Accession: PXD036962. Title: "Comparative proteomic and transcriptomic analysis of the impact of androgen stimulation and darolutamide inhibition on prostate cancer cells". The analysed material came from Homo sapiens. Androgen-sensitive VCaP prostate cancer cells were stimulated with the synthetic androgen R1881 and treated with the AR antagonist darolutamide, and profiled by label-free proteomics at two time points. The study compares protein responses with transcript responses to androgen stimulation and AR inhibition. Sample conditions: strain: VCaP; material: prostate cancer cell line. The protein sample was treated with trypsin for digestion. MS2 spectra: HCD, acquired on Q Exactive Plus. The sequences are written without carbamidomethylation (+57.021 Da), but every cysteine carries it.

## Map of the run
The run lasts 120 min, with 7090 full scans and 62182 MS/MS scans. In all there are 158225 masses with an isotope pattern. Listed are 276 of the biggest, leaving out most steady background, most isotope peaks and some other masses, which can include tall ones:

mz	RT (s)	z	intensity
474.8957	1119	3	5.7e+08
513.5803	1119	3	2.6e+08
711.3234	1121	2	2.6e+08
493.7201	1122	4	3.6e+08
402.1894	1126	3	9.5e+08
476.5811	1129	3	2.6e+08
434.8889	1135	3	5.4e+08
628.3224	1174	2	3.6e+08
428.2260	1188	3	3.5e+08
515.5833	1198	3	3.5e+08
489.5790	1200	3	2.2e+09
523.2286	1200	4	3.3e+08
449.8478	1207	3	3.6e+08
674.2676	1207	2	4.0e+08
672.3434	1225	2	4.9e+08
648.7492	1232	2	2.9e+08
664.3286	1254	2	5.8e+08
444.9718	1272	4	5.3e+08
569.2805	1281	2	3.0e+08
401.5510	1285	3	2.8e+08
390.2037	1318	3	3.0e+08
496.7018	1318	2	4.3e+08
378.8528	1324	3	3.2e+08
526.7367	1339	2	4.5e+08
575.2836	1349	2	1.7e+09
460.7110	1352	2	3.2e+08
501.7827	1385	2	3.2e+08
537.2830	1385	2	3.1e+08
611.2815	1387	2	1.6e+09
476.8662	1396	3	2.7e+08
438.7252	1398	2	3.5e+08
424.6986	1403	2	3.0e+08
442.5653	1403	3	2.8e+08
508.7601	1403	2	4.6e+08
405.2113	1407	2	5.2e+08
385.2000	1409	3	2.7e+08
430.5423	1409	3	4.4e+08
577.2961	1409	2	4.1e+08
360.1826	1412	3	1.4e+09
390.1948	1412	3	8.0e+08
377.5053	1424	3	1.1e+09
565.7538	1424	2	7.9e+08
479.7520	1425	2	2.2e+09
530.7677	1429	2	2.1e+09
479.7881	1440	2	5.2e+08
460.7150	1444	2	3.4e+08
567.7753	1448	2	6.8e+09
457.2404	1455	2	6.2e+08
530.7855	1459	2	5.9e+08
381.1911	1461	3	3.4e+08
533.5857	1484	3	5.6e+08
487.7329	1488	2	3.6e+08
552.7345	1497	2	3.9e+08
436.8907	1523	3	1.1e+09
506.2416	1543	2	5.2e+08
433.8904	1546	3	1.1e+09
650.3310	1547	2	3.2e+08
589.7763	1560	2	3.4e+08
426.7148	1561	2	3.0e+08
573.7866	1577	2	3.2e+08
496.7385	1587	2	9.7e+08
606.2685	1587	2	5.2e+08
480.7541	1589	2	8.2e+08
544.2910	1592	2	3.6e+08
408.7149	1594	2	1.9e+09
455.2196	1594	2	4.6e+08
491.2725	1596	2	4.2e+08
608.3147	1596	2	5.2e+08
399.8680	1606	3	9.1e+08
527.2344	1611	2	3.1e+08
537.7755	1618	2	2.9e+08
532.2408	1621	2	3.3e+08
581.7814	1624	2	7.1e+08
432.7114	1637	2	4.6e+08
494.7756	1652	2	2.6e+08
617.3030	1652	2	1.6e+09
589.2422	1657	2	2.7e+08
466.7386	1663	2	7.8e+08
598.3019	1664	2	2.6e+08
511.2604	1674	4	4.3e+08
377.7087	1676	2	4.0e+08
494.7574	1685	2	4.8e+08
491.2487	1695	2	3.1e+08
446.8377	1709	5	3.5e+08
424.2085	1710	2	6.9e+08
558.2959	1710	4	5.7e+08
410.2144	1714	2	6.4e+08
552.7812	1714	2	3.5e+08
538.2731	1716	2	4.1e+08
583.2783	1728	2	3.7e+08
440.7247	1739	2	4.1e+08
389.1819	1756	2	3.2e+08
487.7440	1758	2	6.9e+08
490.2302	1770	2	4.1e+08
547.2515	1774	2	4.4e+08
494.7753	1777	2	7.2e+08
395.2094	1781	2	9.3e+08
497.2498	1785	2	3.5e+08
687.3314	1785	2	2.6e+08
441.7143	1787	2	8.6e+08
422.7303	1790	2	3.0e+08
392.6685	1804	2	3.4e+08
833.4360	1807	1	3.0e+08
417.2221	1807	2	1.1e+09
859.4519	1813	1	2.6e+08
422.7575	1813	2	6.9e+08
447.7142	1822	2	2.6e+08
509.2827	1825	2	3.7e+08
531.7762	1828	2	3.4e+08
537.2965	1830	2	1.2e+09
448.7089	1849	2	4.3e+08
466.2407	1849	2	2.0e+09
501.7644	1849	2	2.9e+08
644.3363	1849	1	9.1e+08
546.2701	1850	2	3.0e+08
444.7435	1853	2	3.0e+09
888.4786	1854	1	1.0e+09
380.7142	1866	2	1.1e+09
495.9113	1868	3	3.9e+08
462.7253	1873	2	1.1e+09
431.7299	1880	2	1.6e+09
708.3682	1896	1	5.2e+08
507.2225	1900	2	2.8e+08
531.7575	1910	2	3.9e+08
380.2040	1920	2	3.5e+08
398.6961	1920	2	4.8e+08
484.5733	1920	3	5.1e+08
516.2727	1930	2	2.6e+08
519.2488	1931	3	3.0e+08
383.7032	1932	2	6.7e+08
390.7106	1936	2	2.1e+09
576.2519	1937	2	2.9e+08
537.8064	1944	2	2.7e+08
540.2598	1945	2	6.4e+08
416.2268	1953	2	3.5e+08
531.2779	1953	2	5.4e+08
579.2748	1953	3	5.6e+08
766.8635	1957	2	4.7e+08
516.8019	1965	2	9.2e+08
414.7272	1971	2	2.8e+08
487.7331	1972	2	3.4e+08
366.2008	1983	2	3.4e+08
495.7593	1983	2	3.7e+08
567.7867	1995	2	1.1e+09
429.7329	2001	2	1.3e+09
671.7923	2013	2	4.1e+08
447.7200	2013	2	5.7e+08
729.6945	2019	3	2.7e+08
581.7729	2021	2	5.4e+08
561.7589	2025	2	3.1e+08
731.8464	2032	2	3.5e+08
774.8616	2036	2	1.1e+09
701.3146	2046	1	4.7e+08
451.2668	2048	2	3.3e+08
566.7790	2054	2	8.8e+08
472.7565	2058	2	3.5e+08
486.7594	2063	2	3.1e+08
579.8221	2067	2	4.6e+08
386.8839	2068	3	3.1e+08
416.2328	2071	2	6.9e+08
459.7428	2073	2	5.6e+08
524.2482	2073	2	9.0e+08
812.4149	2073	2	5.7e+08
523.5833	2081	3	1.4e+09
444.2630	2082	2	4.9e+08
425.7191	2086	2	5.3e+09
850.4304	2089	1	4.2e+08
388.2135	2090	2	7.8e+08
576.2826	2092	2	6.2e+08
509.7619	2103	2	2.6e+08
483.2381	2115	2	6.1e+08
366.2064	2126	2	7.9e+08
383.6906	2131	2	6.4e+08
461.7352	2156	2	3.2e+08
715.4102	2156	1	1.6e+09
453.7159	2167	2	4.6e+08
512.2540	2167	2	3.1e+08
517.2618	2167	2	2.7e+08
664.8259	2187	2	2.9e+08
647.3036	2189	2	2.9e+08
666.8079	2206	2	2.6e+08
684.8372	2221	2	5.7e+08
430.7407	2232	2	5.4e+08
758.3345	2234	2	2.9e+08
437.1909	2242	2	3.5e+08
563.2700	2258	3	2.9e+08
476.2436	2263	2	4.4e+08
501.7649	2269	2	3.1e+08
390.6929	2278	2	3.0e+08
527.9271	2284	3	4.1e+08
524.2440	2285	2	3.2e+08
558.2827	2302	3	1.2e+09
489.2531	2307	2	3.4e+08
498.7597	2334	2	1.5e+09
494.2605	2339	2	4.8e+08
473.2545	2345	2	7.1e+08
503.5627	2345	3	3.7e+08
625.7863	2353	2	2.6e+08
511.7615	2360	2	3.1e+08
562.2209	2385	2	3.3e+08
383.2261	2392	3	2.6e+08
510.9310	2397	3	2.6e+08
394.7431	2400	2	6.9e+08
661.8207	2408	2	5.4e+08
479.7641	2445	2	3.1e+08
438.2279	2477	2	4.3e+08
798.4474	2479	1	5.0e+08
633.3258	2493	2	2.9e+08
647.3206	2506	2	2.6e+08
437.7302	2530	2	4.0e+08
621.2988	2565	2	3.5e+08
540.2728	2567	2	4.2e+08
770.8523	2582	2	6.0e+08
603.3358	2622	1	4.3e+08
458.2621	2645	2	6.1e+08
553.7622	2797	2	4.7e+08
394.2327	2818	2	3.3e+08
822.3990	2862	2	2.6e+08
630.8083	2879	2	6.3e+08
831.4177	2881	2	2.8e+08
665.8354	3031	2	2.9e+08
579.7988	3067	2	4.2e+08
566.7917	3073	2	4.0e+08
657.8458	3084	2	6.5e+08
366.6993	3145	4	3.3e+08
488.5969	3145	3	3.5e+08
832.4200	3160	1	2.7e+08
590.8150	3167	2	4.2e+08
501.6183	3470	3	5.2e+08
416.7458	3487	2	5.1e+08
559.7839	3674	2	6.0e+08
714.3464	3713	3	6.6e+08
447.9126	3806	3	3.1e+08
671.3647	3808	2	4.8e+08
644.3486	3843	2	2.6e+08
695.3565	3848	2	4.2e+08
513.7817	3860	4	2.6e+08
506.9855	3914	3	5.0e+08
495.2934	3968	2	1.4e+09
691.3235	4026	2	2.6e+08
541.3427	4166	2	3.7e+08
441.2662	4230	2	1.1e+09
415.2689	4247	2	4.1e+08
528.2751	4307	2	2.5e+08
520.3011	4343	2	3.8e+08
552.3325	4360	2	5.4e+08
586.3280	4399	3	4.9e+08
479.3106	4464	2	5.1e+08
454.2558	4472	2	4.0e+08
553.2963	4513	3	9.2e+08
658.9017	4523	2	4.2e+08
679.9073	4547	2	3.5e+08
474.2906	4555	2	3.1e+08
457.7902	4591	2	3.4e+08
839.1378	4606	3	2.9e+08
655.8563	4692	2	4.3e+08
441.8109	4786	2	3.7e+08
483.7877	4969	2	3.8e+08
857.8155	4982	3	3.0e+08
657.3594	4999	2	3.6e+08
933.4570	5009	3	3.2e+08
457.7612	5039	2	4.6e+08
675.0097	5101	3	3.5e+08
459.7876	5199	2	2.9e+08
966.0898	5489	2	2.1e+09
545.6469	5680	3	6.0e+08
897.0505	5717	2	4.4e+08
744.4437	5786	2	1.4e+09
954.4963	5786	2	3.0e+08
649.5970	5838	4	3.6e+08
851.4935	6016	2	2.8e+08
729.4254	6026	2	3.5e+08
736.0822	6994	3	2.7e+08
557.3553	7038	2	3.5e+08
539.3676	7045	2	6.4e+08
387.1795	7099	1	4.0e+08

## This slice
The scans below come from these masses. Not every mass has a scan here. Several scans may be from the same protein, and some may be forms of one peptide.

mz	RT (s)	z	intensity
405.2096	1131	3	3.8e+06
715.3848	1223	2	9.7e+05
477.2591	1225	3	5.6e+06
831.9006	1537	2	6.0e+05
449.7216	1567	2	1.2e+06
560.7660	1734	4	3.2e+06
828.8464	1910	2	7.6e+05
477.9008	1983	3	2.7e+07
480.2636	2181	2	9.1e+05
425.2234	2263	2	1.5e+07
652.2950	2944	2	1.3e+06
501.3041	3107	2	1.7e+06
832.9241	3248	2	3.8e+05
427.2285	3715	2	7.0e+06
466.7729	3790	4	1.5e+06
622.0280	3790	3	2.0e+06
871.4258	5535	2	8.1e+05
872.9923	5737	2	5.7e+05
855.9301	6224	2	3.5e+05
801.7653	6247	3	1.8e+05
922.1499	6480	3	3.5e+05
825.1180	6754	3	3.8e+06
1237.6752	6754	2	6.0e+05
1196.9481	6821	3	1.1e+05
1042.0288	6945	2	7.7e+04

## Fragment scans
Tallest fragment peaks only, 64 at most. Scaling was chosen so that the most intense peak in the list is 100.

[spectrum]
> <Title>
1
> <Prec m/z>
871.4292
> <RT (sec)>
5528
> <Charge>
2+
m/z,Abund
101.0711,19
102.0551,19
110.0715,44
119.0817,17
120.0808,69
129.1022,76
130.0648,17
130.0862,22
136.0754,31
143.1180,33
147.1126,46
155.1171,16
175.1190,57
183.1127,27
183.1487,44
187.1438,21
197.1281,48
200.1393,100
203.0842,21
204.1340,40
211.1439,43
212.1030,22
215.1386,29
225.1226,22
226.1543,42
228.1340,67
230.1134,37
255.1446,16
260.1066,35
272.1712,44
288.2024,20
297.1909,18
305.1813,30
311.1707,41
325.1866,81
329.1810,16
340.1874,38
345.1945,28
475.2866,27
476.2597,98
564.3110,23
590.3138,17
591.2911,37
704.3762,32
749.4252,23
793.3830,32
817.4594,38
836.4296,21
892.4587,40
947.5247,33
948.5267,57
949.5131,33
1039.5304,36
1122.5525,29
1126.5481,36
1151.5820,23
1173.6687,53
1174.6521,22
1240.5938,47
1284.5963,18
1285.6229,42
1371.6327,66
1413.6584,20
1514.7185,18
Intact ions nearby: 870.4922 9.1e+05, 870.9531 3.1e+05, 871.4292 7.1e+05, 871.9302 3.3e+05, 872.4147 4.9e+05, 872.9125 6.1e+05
Top hit: NLTQYSW(diox)LLDGFPR [fairly confident, 90%]
Ions assigned:
- 101.0711: immonium Q
- 120.0808: immonium F
- 136.0754: immonium Y
- 175.1190: y1
- 200.1393: a2
- 228.1340: b2
- 255.1446: y2-NH3
- 272.1712: y2
- 311.1707: b3-H2O
- 329.1810: b3
- 476.2597: y4
- 591.2911: y5
- 704.3762: y6
- 817.4594: y7
- 1122.5525: y9
- 1151.5820: b9
- 1285.6229: y10
- 1413.6584: y11
- 1514.7185: y12

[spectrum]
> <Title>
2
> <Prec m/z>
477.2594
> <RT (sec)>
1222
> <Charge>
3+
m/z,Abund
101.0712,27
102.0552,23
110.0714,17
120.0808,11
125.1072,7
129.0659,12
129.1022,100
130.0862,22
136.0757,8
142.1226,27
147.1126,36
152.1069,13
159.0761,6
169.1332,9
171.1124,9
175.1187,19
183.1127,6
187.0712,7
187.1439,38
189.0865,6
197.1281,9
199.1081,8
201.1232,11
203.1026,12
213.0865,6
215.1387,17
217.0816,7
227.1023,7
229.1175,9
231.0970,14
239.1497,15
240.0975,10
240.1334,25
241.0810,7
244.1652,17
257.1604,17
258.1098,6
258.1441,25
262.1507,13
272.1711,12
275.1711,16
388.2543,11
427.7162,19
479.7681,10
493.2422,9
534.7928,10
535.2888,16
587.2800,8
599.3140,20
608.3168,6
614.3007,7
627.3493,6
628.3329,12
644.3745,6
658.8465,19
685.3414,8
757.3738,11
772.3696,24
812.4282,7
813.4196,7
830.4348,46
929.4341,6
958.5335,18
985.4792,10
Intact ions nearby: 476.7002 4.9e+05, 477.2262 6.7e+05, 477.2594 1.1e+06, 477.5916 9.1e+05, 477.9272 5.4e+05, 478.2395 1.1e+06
Top hit: LTEQKGEQQIQK [confident, 99%]
Ions assigned:
- 101.0712: immonium Q
- 102.0552: immonium E
- 129.1022: y1-H2O
- 130.0862: y1-NH3
- 147.1126: y1
- 187.1439: a2
- 197.1281: b2-H2O
- 215.1387: b2
- 257.1604: y2-H2O
- 258.1441: y2-NH3
- 275.1711: y2
- 388.2543: y3
- 479.7681: y8²⁺
- 534.7928: y9-H2O²⁺
- 535.2888: y9-NH3²⁺
- 599.3140: y10-H2O²⁺
- 608.3168: y10²⁺
- 627.3493: y5-NH3
- 644.3745: y5
- 658.8465: y11²⁺
- 812.4282: y7-H2O
- 830.4348: y7
- 958.5335: y8
Probable co-eluting peptide: IDSEGGVSANHTSR (3+), giving y1 175.1187, b2 229.1175, y2 262.1507, y5 614.3007, y6 685.3414, y7 772.3696, y10 985.4792

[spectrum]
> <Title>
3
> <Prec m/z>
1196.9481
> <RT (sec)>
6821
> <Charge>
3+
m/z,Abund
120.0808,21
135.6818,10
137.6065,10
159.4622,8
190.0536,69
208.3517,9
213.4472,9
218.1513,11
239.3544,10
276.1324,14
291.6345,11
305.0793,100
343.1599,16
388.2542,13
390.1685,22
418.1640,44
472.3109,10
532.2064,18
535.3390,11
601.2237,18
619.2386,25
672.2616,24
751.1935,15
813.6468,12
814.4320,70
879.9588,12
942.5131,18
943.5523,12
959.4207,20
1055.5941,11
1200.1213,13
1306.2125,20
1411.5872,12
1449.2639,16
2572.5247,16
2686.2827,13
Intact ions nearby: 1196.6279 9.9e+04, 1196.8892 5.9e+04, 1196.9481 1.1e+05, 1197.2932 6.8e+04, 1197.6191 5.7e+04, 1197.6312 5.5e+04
Top hit: none found

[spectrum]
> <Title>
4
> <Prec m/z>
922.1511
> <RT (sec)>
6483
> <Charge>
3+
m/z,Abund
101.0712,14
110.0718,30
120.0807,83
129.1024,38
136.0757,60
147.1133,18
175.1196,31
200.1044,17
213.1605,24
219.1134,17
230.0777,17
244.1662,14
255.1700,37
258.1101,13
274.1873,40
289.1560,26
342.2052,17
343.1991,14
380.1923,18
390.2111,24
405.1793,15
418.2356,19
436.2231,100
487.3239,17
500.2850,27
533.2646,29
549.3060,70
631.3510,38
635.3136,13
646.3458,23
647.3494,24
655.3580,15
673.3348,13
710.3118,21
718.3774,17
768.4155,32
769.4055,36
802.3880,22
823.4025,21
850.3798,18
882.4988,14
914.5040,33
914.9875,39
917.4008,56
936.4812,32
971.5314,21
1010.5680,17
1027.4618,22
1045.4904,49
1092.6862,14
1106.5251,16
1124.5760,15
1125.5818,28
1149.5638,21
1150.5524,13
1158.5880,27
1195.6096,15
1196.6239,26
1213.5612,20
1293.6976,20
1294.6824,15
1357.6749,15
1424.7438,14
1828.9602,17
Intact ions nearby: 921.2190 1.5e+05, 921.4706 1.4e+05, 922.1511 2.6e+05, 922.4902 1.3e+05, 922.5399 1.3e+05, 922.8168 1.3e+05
Top hit: DNTIEHLLPLFLAQLK(me)DECPEVR [doubtful, 15%]; else DNTIEHLLPLFLAQLKD(me)ECPEVR [doubtful, 15%]; else DNTIEHLLPLFLAQLKDE(me)CPEVR [doubtful, 5%]
The peaks do not settle the modification site.
Ions assigned (top candidate):
- 101.0712: immonium Q
- 110.0718: immonium H
- 120.0807: immonium F
- 175.1196: y1
- 230.0777: b2
- 274.1873: y2
- 380.1923: internal IEH
- 500.2850: y4
- 635.3136: y10-H2O²⁺
- 647.3494: b11²⁺
- 710.3118: b6
- 823.4025: b7
- 914.9875: y15²⁺
- 936.4812: b8
- 971.5314: y16²⁺
- 1124.5760: b19-NH3²⁺
- 1293.6976: b11
- 1828.9602: y15

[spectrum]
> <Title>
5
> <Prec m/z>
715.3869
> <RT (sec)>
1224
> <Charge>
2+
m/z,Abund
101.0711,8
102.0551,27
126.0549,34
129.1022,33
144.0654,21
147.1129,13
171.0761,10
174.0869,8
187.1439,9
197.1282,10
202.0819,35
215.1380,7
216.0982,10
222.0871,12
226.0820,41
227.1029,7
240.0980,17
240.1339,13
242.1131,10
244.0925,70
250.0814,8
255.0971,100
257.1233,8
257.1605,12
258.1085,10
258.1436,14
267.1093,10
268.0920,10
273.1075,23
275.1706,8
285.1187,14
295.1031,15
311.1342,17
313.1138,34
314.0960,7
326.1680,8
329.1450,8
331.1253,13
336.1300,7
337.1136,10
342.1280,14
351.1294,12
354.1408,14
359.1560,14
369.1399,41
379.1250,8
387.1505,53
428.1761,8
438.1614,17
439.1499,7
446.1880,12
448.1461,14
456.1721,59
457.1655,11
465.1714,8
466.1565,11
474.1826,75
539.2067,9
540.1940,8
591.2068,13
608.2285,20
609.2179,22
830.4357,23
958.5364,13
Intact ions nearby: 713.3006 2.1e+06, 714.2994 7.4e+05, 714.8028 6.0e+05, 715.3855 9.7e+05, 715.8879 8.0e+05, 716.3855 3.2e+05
The same neutral mass as scan 2, at another charge and at about the same time. Recurring here: that scan's b2, y1, y2, y7 and y8.
Top hit: LTEQKGEQQIQK [fairly confident, 90%]
Ions assigned:
- 101.0711: immonium Q
- 102.0551: immonium E
- 129.1022: y1-H2O
- 147.1129: y1
- 187.1439: a2
- 197.1282: b2-H2O
- 215.1380: b2
- 257.1605: y2-H2O
- 258.1436: y2-NH3
- 275.1706: y2
- 326.1680: b3-H2O
- 830.4357: y7
- 958.5364: y8

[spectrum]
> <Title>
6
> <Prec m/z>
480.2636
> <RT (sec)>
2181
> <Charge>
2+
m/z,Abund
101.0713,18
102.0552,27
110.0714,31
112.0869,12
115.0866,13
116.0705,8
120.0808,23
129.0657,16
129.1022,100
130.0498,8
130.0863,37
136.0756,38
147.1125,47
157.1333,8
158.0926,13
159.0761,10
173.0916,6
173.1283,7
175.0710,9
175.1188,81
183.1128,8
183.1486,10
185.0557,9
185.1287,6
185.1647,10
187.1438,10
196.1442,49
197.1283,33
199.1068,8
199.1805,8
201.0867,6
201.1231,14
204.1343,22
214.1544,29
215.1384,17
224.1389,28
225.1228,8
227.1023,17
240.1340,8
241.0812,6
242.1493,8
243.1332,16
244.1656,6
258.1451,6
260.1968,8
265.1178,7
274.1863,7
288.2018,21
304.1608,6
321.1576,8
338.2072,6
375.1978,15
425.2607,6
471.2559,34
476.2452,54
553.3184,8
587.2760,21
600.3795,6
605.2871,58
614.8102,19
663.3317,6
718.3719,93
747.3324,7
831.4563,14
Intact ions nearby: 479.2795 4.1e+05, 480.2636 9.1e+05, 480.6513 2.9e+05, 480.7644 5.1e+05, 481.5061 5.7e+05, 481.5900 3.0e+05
Top hit: QLLETAER [confident, 99%]
Ions assigned:
- 101.0713: a1
- 102.0552: immonium E
- 112.0869: immonium R-NH3
- 158.0926: y1-NH3
- 175.1188: y1
- 214.1544: a2
- 224.1389: b2-H2O
- 225.1228: b2-NH3
- 242.1493: b2
- 304.1608: y2
- 338.2072: b3-NH3
- 375.1978: y3
- 471.2559: precursor-H2O²⁺
- 476.2452: y4
- 587.2760: y5-H2O
- 605.2871: y5
- 718.3719: y6
- 831.4563: y7

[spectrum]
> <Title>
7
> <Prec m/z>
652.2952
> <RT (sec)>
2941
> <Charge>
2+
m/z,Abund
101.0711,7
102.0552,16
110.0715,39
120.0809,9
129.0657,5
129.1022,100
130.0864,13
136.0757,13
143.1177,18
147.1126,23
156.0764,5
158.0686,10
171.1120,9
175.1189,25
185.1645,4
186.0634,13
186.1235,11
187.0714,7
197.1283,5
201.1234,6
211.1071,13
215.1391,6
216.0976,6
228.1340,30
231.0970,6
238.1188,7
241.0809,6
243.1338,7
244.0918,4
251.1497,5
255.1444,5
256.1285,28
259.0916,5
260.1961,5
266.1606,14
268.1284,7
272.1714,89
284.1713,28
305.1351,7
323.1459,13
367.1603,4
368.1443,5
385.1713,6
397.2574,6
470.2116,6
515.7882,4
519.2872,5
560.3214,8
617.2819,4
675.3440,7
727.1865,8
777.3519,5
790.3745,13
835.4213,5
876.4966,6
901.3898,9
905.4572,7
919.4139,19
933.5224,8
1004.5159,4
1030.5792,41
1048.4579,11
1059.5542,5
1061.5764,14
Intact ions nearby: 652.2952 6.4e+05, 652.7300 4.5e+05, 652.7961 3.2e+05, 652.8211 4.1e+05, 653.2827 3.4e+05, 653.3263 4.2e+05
Top hit: (fo)-NLEEDDYLHK [leaning, 80%]
Ions assigned:
- 102.0552: immonium E
- 110.0715: immonium H
- 129.1022: y1-H2O
- 130.0864: y1-NH3
- 136.0757: immonium Y
- 147.1126: y1
- 228.1340: a2
- 238.1188: b2-H2O
- 256.1285: b2
- 266.1606: y2-H2O
- 284.1713: y2
- 367.1603: b3-H2O
- 368.1443: b3-NH3
- 385.1713: b3
- 397.2574: y3
- 560.3214: y4
- 675.3440: y5
- 790.3745: y6
- 919.4139: y7
- 1048.4579: y8

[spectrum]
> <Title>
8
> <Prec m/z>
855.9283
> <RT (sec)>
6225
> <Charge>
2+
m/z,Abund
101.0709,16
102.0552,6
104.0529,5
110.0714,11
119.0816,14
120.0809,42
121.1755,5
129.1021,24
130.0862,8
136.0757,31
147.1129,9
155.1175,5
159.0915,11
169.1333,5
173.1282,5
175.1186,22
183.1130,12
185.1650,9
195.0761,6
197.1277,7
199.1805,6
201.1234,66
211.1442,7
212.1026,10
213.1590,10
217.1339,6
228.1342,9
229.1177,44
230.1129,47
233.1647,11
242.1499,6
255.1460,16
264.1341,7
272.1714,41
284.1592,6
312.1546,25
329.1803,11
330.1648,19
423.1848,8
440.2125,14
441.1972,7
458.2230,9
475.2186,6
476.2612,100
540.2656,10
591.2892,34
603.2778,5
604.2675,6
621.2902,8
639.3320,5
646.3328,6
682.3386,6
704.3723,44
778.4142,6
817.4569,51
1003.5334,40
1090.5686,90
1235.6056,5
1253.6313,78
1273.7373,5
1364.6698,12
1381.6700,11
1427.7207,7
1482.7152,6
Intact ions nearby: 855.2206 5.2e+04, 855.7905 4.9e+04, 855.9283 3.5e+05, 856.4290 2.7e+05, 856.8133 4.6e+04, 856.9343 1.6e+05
Compared with scan 1, this peptide measures about 31.00 Da lighter. Shared peaks include scan 1's y1, y2, y4, y5, y6 and y7.
Top hit: N(deam)LTQYSWLLDGFPR [fairly confident, 95%]
Ions assigned:
- 101.0709: immonium Q
- 120.0809: immonium F
- 136.0757: immonium Y
- 159.0915: immonium W
- 175.1186: y1
- 201.1234: a2
- 212.1026: internal TQ-H2O
- 229.1177: b2
- 230.1129: internal TQ
- 255.1460: y2-NH3
- 272.1714: y2
- 312.1546: b3-H2O
- 330.1648: b3
- 440.2125: b4-H2O
- 441.1972: b4-NH3
- 458.2230: b4
- 476.2612: y4
- 591.2892: y5
- 603.2778: b5-H2O
- 604.2675: b5-NH3
- 621.2902: b5
- 682.3386: y11-H2O²⁺
- 704.3723: y6
- 817.4569: y7
- 1003.5334: y8
- 1090.5686: y9
- 1235.6056: b10
- 1253.6313: y10
- 1364.6698: y11-NH3

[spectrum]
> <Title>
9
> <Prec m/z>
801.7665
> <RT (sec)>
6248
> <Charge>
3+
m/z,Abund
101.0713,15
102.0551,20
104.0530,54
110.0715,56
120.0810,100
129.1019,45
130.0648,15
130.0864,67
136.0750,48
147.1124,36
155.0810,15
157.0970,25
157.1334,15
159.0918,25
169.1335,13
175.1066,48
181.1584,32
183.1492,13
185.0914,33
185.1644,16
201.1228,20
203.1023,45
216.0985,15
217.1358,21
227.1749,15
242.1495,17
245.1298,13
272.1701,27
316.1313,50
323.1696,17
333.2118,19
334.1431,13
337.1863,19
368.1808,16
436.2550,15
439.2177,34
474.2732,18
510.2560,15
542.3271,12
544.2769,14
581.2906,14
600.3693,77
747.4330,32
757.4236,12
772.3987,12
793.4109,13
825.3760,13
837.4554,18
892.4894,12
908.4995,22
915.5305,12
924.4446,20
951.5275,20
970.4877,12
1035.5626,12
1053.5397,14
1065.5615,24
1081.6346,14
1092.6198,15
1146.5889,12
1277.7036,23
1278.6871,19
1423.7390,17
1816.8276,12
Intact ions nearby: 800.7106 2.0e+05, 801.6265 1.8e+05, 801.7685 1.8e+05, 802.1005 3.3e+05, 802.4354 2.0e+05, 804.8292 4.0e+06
Top hit: TTMLQDSIHVVINGFFPGISVK [fairly confident, 90%]
Ions assigned:
- 101.0713: immonium Q
- 104.0530: immonium M
- 110.0715: immonium H
- 120.0810: immonium F
- 129.1019: y1-H2O
- 130.0864: y1-NH3
- 147.1124: y1
- 155.0810: internal PG
- 175.1066: a2
- 185.0914: b2-H2O
- 201.1228: internal SI
- 203.1023: b2
- 217.1358: internal ML-CO
- 242.1495: internal LQ
- 245.1298: internal ML
- 316.1313: b3-H2O
- 333.2118: y3
- 334.1431: b3
- 600.3693: y6
- 747.4330: y7
- 757.4236: y14²⁺
- 951.5275: y9
- 970.4877: b18-H2O²⁺
- 1035.5626: y19²⁺
- 1065.5615: y10
- 1277.7036: y12

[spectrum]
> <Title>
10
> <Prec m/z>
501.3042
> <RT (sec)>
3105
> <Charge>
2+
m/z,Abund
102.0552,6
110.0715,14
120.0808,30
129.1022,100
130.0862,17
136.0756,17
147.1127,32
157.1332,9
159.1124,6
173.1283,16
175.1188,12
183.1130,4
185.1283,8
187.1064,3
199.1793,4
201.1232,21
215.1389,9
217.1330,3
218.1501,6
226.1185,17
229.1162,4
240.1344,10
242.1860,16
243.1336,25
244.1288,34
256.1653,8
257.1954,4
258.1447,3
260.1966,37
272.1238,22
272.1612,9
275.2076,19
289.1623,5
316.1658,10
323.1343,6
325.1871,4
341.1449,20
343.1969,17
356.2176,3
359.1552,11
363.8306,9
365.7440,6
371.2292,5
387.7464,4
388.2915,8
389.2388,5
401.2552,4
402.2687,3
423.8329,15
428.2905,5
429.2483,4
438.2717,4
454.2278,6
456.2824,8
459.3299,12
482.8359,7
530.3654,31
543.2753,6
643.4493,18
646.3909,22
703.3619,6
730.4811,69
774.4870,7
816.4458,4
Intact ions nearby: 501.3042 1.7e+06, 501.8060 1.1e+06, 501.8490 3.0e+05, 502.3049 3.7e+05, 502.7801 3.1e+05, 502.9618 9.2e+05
Top hit: KELENKLK [tentative, 55%]
Ions assigned:
- 102.0552: immonium E
- 129.1022: y1-H2O
- 130.0862: y1-NH3
- 147.1127: y1
- 240.1344: b2-H2O
- 242.1860: y2-H2O
- 258.1447: b2
- 260.1966: y2
- 371.2292: b3
- 388.2915: y3

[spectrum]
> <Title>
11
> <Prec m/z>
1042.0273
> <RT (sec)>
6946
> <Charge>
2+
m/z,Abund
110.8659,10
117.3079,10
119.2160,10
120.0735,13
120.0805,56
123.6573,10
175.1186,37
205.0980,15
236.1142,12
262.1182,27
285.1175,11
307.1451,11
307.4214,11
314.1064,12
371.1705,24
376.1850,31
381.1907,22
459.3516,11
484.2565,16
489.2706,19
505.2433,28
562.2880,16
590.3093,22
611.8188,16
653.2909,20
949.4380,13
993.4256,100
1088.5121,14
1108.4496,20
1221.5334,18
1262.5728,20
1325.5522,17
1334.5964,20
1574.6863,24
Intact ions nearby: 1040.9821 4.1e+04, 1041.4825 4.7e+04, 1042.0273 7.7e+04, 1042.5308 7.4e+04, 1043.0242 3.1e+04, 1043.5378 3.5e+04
Top hit: FDLIFLLLDPQDEAYDR [confident, 99%]
Ions assigned:
- 120.0805: immonium F
- 175.1186: y1
- 376.1850: b3
- 489.2706: b4
- 653.2909: y5
- 993.4256: y8
- 1108.4496: y9
- 1221.5334: y10

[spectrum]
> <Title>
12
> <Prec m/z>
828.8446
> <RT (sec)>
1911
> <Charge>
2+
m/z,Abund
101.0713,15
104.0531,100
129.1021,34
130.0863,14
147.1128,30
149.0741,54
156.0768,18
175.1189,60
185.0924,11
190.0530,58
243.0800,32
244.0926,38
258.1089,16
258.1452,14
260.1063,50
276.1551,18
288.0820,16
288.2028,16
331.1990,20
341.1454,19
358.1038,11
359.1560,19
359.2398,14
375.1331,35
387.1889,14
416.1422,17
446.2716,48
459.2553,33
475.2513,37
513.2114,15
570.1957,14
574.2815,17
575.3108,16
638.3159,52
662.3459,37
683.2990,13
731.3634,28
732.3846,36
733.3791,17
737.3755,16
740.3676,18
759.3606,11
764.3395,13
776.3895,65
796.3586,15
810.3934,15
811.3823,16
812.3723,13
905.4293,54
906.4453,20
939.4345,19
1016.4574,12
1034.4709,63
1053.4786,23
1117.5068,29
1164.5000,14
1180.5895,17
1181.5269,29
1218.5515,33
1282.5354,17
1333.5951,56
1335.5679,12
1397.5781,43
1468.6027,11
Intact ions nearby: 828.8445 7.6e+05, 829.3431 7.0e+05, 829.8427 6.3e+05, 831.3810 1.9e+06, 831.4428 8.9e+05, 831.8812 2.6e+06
Top hit: MQDTM(ox)EENSESALR [confident, 99%]
Ions assigned:
- 101.0713: immonium Q
- 104.0531: immonium M
- 175.1189: y1
- 243.0800: b2-NH3
- 244.0926: internal QD
- 260.1063: b2
- 288.2028: y2
- 358.1038: b3-NH3
- 359.2398: y3
- 375.1331: b3
- 446.2716: y4
- 575.3108: y5
- 662.3459: y6
- 759.3606: y7-NH3
- 776.3895: y7
- 905.4293: y8
- 1016.4574: y9-H2O
- 1034.4709: y9
- 1117.5068: y10-CH4SO
- 1218.5515: y11-CH4SO
- 1397.5781: y12

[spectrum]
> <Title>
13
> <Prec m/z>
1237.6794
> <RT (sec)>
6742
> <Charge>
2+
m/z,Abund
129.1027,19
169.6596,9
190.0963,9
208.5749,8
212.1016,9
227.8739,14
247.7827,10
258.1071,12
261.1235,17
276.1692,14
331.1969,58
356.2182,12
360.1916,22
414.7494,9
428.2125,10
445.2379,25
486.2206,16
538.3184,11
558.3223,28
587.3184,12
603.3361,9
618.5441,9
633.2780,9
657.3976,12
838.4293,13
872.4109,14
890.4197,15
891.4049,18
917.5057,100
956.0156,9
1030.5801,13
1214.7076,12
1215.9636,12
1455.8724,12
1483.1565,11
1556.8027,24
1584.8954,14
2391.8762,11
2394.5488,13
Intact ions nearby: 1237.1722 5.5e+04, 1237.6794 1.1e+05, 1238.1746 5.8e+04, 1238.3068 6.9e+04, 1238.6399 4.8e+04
Top hit: DIAGEFKEQLQALIPYVLNPSK selected as M+1 [confident, 98%]
Ions assigned:
- 129.1027: y1-H2O
- 212.1016: internal NP
- 258.1071: internal EQ
- 261.1235: internal PY
- 276.1692: internal FK
- 331.1969: y3
- 360.1916: internal PYV
- 428.2125: y4-NH3
- 445.2379: y4
- 486.2206: b5
- 558.3223: y5
- 587.3184: internal PYVLN
- 633.2780: b6
- 657.3976: y6
- 872.4109: b8-H2O
- 890.4197: b8
- 917.5057: y8
- 1030.5801: y9
- 1214.7076: y11
- 1455.8724: y13
- 1556.8027: b14

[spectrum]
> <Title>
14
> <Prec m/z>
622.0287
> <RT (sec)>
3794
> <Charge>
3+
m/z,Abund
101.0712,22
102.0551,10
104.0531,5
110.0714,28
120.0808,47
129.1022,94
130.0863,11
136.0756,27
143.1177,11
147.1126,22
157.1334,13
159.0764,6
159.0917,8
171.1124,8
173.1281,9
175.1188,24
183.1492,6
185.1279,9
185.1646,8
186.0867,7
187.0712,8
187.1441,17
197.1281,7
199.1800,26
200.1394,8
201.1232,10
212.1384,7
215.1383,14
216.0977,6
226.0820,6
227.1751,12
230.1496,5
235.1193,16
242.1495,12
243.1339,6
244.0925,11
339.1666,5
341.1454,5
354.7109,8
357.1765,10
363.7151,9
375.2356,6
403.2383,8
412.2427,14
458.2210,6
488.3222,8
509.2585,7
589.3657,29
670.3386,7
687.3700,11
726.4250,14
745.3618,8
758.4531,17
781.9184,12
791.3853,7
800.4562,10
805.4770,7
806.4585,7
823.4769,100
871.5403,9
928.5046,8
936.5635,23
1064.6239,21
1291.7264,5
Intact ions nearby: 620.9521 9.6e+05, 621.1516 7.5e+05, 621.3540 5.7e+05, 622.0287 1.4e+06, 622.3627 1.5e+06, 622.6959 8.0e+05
Top hit: KTTIENIQLPHTLLSR [confident, 99%]
Ions assigned:
- 101.0712: immonium Q
- 102.0551: immonium E
- 110.0714: immonium H
- 175.1188: y1
- 212.1384: b2-H2O
- 230.1496: b2
- 339.1666: internal IEN-H2O
- 354.7109: y6-H2O²⁺
- 357.1765: internal IEN
- 363.7151: y6²⁺
- 375.2356: y3
- 403.2383: y7-H2O²⁺
- 412.2427: y7²⁺
- 458.2210: internal TIEN
- 488.3222: y4
- 589.3657: y5
- 670.3386: b6-NH3
- 687.3700: b6
- 726.4250: y6
- 800.4562: b7
- 805.4770: y7-H2O
- 806.4585: y7-NH3
- 823.4769: y7
- 928.5046: b8
- 936.5635: y8
- 1064.6239: y9

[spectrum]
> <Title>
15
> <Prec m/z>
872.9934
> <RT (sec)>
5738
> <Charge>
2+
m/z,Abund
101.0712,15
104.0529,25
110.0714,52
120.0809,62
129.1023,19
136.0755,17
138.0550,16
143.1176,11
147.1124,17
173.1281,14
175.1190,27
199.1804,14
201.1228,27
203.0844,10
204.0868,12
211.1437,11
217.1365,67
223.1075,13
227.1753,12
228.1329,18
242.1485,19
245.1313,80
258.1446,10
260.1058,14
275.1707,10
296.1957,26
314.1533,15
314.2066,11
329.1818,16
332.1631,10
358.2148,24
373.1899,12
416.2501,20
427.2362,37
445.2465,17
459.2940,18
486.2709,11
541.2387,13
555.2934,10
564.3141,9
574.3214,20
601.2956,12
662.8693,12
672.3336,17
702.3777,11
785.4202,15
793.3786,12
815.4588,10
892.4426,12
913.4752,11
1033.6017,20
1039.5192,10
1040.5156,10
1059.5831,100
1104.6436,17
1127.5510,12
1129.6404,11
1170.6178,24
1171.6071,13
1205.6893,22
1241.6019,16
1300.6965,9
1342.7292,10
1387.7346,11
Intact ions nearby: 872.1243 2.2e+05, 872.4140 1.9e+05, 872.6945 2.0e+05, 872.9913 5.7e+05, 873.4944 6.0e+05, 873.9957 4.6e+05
Top hit: MLLSLQPFLQDAIQK [fairly confident, 90%]
Ions assigned:
- 101.0712: immonium Q
- 104.0529: immonium M
- 120.0809: immonium F
- 129.1023: y1-H2O
- 147.1124: y1
- 173.1281: internal LS-CO
- 199.1804: internal LL-CO
- 201.1228: internal LS
- 217.1365: a2
- 227.1753: internal LL
- 242.1485: internal LQ
- 245.1313: b2
- 258.1446: y2-NH3
- 275.1707: y2
- 296.1957: internal LLS-H2O
- 314.2066: internal LLS
- 329.1818: internal SLQ
- 358.2148: b3
- 427.2362: b4-H2O
- 445.2465: b4
- 459.2940: y4
- 486.2709: internal LQPF
- 574.3214: y5
- 601.2956: internal PFLQD
- 672.3336: internal PFLQDA
- 702.3777: y6
- 815.4588: y7
- 913.4752: b8-NH3
- 1059.5831: y9
- 1170.6178: y10-NH3

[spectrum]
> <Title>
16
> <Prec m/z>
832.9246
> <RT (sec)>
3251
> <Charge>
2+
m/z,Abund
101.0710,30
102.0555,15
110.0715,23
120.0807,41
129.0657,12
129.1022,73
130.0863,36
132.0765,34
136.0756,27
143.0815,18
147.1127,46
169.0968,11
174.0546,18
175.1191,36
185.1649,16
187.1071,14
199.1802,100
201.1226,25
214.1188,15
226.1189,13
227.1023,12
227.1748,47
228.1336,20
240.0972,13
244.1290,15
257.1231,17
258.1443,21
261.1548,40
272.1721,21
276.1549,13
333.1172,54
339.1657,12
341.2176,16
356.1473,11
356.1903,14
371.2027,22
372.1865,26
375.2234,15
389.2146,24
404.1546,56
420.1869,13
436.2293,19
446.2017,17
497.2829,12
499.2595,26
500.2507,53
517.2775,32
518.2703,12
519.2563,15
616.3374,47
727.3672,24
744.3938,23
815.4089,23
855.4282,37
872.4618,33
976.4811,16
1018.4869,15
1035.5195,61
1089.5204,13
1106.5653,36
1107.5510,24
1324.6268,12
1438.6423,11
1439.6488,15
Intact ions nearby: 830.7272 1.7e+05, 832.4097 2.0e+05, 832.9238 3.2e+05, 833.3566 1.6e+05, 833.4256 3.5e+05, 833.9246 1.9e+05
Top hit: LLNW(diox)AYQQVQQNK [fairly confident, 90%]
Ions assigned:
- 101.0710: immonium Q
- 129.1022: y1-H2O
- 130.0863: y1-NH3
- 136.0756: immonium Y
- 147.1127: y1
- 199.1802: a2
- 227.1748: b2
- 228.1336: internal LN
- 244.1290: y2-NH3
- 257.1231: internal QQ
- 261.1548: y2
- 333.1172: internal NW(diox)
- 341.2176: b3
- 356.1903: internal QQV
- 371.2027: y3-H2O
- 372.1865: y3-NH3
- 389.2146: y3
- 404.1546: internal NW(diox)A
- 420.1869: internal YQQ
- 446.2017: internal LNW(diox)
- 499.2595: y4-H2O
- 500.2507: y4-NH3
- 517.2775: y4
- 518.2703: y8²⁺
- 519.2563: internal YQQV
- 616.3374: y5
- 727.3672: y6-NH3
- 744.3938: y6
- 855.4282: y7-NH3
- 872.4618: y7
- 1018.4869: y8-NH3
- 1035.5195: y8
- 1089.5204: y9-NH3
- 1106.5653: y9
- 1324.6268: y10
- 1438.6423: y11
- 1439.6488: y11 isotope

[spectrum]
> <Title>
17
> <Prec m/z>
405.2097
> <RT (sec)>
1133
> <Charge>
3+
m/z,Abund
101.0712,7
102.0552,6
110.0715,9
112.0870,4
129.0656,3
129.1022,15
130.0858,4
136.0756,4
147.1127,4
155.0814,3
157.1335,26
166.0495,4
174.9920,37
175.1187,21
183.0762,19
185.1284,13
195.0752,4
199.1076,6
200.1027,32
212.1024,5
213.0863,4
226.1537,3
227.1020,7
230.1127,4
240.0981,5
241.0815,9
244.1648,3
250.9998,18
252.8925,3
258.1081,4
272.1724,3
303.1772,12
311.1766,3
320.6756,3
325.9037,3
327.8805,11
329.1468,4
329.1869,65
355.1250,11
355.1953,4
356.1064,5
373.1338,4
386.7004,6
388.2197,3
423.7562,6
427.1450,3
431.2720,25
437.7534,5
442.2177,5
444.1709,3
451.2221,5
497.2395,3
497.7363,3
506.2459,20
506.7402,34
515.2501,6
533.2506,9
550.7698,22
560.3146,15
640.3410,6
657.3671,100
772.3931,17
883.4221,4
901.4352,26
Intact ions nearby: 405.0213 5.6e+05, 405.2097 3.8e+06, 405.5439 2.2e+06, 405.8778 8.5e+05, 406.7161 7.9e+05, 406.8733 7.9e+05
Top hit: IAQEDPEKQR [confident, 99%]
Ions assigned:
- 101.0712: immonium Q
- 102.0552: immonium E
- 112.0870: immonium R-NH3
- 157.1335: a2
- 175.1187: y1
- 185.1284: b2
- 199.1076: internal PE-CO
- 200.1027: internal AQ
- 213.0863: internal DP
- 227.1020: internal PE
- 230.1127: internal QE-CO
- 240.0981: internal QE-H2O
- 258.1081: internal QE
- 303.1772: y2
- 320.6756: y5-NH3²⁺
- 329.1468: internal AQE
- 329.1869: y5²⁺
- 355.1250: internal QED-H2O
- 355.1953: internal PEK
- 373.1338: internal QED
- 386.7004: y6²⁺
- 431.2720: y3
- 442.2177: y7-H2O²⁺
- 444.1709: internal AQED
- 451.2221: y7²⁺
- 506.2459: y8-H2O²⁺
- 506.7402: y8-NH3²⁺
- 515.2501: y8²⁺
- 550.7698: y9²⁺
- 560.3146: y4
- 640.3410: y5-NH3
- 657.3671: y5
- 772.3931: y6
- 883.4221: y7-H2O
- 901.4352: y7

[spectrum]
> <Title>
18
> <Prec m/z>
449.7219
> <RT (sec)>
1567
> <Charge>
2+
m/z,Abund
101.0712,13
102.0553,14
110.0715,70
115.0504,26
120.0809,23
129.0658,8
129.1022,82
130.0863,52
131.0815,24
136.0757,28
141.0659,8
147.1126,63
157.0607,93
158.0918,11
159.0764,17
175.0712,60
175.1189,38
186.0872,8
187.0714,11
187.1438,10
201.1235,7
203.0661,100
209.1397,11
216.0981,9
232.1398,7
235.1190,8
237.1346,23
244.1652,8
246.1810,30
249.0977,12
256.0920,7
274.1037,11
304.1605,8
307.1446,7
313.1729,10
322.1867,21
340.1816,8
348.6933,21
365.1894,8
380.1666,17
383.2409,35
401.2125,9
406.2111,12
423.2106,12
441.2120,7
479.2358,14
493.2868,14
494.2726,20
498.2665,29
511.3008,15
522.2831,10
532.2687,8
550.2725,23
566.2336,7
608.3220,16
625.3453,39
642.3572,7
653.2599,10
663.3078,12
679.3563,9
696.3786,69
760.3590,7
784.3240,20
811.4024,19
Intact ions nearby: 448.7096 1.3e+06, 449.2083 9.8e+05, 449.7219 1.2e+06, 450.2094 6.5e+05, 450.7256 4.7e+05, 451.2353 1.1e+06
Top hit: SDANQHVK [confident, 99%]
Ions assigned:
- 101.0712: immonium Q
- 110.0715: immonium H
- 129.1022: y1-H2O
- 130.0863: y1-NH3
- 147.1126: y1
- 158.0918: internal AN-CO
- 159.0764: internal DA-CO
- 175.0712: a2
- 186.0872: internal AN
- 187.0714: internal DA
- 203.0661: b2
- 209.1397: internal HV-CO
- 237.1346: internal HV
- 246.1810: y2
- 256.0920: b3-H2O
- 274.1037: b3
- 313.1729: y5²⁺
- 340.1816: y6-NH3²⁺
- 348.6933: y6²⁺
- 380.1666: internal NQH
- 383.2409: y3
- 406.2111: y7²⁺
- 441.2120: precursor-NH3²⁺
- 479.2358: internal NQHV
- 493.2868: y4-H2O
- 494.2726: y4-NH3
- 511.3008: y4
- 608.3220: y5-NH3
- 625.3453: y5
- 653.2599: b6
- 679.3563: y6-NH3
- 696.3786: y6
- 811.4024: y7

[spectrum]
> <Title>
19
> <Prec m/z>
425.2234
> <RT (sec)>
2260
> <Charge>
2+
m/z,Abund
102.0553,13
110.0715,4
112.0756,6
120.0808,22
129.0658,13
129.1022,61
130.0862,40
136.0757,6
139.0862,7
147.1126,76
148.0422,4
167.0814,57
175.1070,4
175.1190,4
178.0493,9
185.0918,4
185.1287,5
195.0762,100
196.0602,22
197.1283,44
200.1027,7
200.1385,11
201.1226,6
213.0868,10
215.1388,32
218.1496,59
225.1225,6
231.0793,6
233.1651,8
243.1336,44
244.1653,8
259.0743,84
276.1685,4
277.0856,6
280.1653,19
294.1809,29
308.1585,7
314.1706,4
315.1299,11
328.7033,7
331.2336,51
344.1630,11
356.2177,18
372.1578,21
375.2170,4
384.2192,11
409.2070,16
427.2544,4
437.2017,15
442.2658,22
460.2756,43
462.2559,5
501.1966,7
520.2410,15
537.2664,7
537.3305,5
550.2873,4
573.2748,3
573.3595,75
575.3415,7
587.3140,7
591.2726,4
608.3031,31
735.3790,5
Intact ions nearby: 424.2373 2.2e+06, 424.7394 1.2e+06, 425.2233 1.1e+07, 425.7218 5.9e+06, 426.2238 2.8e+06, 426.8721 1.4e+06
Top hit: EM(ox)LELAK [confident, 99%]
Ions assigned:
- 102.0553: a1
- 129.1022: y1-H2O
- 130.0862: y1-NH3
- 147.1126: y1
- 200.1385: y2-H2O
- 201.1226: y2-NH3
- 213.0868: b2-CH4SO
- 218.1496: y2
- 259.0743: b2-H2O
- 277.0856: b2
- 331.2336: y3
- 356.2177: internal LEL
- 372.1578: b3-H2O
- 427.2544: internal LELA
- 442.2658: y4-H2O
- 460.2756: y4
- 501.1966: b4-H2O
- 573.3595: y5
Probable co-eluting peptide: EIAQDFK (2+), giving b2 243.1336, y2 294.1809, b3 314.1706, y3 409.2070, y4 537.2664, y5 608.3031

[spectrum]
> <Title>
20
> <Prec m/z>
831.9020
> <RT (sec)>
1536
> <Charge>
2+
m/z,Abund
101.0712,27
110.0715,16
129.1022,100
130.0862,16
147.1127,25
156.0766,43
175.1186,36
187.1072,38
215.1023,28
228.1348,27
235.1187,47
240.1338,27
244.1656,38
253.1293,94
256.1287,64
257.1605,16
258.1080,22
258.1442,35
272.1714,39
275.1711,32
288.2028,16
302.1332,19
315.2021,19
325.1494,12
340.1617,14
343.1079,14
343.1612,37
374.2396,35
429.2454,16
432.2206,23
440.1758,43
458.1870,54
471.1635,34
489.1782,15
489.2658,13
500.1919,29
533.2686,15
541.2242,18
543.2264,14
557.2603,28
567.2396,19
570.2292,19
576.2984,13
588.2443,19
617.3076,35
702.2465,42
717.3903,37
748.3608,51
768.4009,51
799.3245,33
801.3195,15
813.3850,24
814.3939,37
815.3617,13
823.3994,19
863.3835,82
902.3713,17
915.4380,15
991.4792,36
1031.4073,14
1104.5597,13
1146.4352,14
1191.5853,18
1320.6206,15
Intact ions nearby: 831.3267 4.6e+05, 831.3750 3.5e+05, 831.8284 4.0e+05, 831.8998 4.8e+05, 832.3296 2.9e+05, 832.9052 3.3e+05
Top hit: DVQESLKN(deam)GSATGGGNK [confident, 99%]
Ions assigned:
- 101.0712: immonium Q
- 129.1022: y1-H2O
- 130.0862: y1-NH3
- 147.1127: y1
- 187.1072: a2
- 215.1023: b2
- 325.1494: b3-H2O
- 343.1612: b3
- 432.2206: y5
- 533.2686: y6
- 541.2242: b5-H2O
- 557.2603: b11-NH3²⁺
- 748.3608: y9
- 823.3994: precursor-NH3²⁺
- 863.3835: y10
- 915.4380: b8
- 991.4792: y11
- 1104.5597: y12
- 1191.5853: y13
- 1320.6206: y14

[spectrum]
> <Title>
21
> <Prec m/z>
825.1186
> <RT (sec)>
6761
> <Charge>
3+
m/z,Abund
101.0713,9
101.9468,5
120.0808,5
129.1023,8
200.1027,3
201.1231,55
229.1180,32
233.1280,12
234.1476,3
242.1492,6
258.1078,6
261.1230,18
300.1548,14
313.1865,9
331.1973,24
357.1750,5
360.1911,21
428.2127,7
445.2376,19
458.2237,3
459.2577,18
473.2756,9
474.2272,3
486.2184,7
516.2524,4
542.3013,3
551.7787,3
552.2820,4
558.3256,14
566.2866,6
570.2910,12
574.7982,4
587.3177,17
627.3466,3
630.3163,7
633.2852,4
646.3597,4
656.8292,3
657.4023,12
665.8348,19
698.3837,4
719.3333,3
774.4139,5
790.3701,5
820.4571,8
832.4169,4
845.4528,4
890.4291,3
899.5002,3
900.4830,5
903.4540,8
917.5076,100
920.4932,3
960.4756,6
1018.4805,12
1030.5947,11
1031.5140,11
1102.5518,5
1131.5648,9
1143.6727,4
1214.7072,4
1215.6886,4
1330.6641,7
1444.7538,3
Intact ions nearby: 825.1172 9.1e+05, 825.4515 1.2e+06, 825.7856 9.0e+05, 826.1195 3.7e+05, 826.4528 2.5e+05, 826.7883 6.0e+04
Top hit: DIAGEFKEQLQALIPYVLNPSK [confident, 99%]
Ions assigned:
- 101.0713: immonium Q
- 120.0808: immonium F
- 129.1023: y1-H2O
- 200.1027: internal QA
- 201.1231: a2
- 229.1180: b2
- 233.1280: internal PY-CO
- 234.1476: y2
- 242.1492: internal QL
- 258.1078: internal EQ
- 261.1230: internal PY
- 300.1548: b3
- 313.1865: y3-H2O
- 331.1973: y3
- 357.1750: b4
- 360.1911: internal PYV
- 428.2127: y4-NH3
- 445.2376: y4
- 458.2237: a5
- 459.2577: y8²⁺
- 473.2756: internal IPYV
- 486.2184: b5
- 558.3256: y5
- 566.2866: b10²⁺
- 587.3177: internal PYVLN
- 630.3163: b11²⁺
- 633.2852: b6
- 656.8292: b12-H2O²⁺
- 665.8348: b12²⁺
- 820.4571: y7
- 890.4291: b8
- 899.5002: y8-H2O
- 900.4830: y8-NH3
- 917.5076: y8
- 1018.4805: b9
- 1030.5947: y9
- 1131.5648: b10
- 1143.6727: y10
- 1214.7072: y11
- 1330.6641: b12

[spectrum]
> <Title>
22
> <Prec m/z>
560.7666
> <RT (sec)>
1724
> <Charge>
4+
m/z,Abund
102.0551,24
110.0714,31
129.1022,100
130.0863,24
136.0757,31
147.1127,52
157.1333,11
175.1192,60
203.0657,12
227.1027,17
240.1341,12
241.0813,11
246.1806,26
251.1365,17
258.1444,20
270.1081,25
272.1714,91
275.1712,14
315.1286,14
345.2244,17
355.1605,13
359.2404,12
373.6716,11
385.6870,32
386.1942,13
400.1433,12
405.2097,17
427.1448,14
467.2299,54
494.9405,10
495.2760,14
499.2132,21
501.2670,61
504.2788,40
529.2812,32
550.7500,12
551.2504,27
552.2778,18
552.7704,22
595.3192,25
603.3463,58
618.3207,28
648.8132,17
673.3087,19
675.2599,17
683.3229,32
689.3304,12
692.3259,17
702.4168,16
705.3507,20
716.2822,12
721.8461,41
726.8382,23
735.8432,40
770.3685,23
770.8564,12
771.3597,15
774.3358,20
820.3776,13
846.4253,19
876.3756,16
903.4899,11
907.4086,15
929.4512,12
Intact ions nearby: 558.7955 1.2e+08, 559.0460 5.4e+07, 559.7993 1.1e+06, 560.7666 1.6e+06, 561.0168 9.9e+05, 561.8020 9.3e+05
Top hit: GDREEEVERPVSSPGDPEQK [fairly confident, 90%]
Ions assigned:
- 102.0551: immonium E
- 129.1022: y1-H2O
- 130.0863: y1-NH3
- 147.1127: y1
- 251.1365: y4²⁺
- 258.1444: y2-NH3
- 270.1081: internal PGD
- 275.1712: y2
- 355.1605: internal PEQ
- 385.6870: y7²⁺
- 501.2670: y4
- 550.7500: b9²⁺
- 648.8132: b11²⁺
- 673.3087: y6
- 683.3229: b12-H2O²⁺
- 692.3259: b12²⁺
- 716.2822: b6
- 726.8382: b13-H2O²⁺
- 735.8432: b13²⁺
- 770.3685: y7
Probable co-eluting peptide: DSGRGDSVSDSGSDALR (3+), giving y1 175.1192, b2 203.0657, y3 359.2404, y6 618.3207, y7 705.3507, b8 774.3358, y8 820.3776, y9 907.4086

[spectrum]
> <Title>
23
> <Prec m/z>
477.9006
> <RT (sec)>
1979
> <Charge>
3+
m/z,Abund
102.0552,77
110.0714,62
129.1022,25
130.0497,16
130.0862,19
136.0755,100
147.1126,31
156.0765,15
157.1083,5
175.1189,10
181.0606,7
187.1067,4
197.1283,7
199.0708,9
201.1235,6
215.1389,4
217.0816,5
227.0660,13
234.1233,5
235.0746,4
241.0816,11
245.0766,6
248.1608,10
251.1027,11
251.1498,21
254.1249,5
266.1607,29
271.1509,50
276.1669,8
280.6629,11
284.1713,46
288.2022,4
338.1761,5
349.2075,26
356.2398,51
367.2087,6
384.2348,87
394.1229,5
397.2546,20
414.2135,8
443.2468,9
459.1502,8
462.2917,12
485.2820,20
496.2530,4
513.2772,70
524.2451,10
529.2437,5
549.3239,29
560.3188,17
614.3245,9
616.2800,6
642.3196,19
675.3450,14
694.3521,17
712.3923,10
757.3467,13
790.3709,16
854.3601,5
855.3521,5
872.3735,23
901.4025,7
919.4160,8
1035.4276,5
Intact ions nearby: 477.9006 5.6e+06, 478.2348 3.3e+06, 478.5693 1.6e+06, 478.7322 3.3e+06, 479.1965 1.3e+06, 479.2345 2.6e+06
Top hit: RNLEEDDYLHK [confident, 99%]
Ions assigned:
- 102.0552: immonium E
- 110.0714: immonium H
- 129.1022: y1-H2O
- 130.0862: y1-NH3
- 136.0755: immonium Y
- 147.1126: y1
- 217.0816: internal ED-CO
- 227.0660: internal ED-H2O
- 245.0766: internal ED
- 251.1498: internal LH
- 254.1249: b2-NH3
- 266.1607: y2-H2O
- 271.1509: b2
- 280.6629: y4²⁺
- 284.1713: y2
- 338.1761: y5²⁺
- 356.2398: a3
- 367.2087: b3-NH3
- 384.2348: b3
- 394.1229: internal DDY
- 397.2546: y3
- 414.2135: internal YLH
- 485.2820: a4
- 496.2530: b4-NH3
- 513.2772: b4
- 529.2437: internal DYLH
- 560.3188: y4
- 614.3245: a5
- 642.3196: b5
- 675.3450: y5
- 757.3467: b6
- 790.3709: y6
- 854.3601: b7-H2O
- 855.3521: b7-NH3
- 872.3735: b7
- 901.4025: y7-H2O
- 919.4160: y7
- 1035.4276: b8

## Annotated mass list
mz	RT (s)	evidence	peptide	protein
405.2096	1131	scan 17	IAQEDPEKQR	ZZEF1
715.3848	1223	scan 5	LTEQKGEQQIQK	SUPT16H
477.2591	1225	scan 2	LTEQKGEQQIQK	SUPT16H
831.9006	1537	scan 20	DVQESLKN(deam)GSATGGGNK	ORC2
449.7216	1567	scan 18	SDANQHVK	PPP2R1A
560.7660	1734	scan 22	GDREEEVERPVSSPGDPEQK	ZZEF1
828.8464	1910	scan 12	MQDTM(ox)EENSESALR	PTPN2
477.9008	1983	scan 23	RNLEEDDYLHK	STEAP1
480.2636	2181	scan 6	QLLETAER	ZFYVE26
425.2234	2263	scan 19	EM(ox)LELAK	PSMD14
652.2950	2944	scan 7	(fo)-NLEEDDYLHK (uncertain)	STEAP1, if the peptide is right
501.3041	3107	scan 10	KELENKLK (uncertain)	-
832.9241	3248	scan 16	LLNW(diox)AYQQVQQNK	STEAP1 (or a close relative)
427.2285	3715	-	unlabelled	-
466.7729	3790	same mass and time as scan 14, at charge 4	KTTIENIQLPHTLLSR	MCM4
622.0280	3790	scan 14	KTTIENIQLPHTLLSR	MCM4
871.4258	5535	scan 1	NLTQYSW(diox)LLDGFPR	AK3
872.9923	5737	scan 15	MLLSLQPFLQDAIQK	MED13L
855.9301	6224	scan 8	N(deam)LTQYSWLLDGFPR	AK3
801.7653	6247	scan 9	TTMLQDSIHVVINGFFPGISVK	ORC2
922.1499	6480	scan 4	DNTIEHLLPLFLAQLK(me)DECPEVR (only a guess)	PPP2R1A, if the peptide is right
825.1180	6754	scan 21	DIAGEFKEQLQALIPYVLNPSK	ATL3
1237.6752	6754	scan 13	DIAGEFKEQLQALIPYVLNPSK selected as M+1	ATL3
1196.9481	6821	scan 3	unlabelled	-
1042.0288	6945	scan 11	FDLIFLLLDPQDEAYDR	MCM4

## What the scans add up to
- Scans 9 and 20: 2 peptides of Origin recognition complex subunit 2 (ORC2, Q13416). These scans cover residues 77-93 and 328-349 of its 577 residues.
- Scans 11 and 14: 2 peptides of DNA replication licensing factor MCM4 (MCM4, P33991). These scans cover residues 628-660 of its 863 residues.
- Scans 16 and 23: 2 peptides of STEAP1 protein (STEAP1, Q9UHE8). These scans cover residues 20-30 and 192-204 of its 339 residues. 1 of the peptides could also come from a close relative. Scan 7 may belong here too.
- Scans 17 and 22: 2 peptides of Zinc finger ZZ-type and EF-hand domain-containing protein 1 (ZZEF1, O43149). These scans cover residues 1755-1764 and 2432-2451 of its 2961 residues.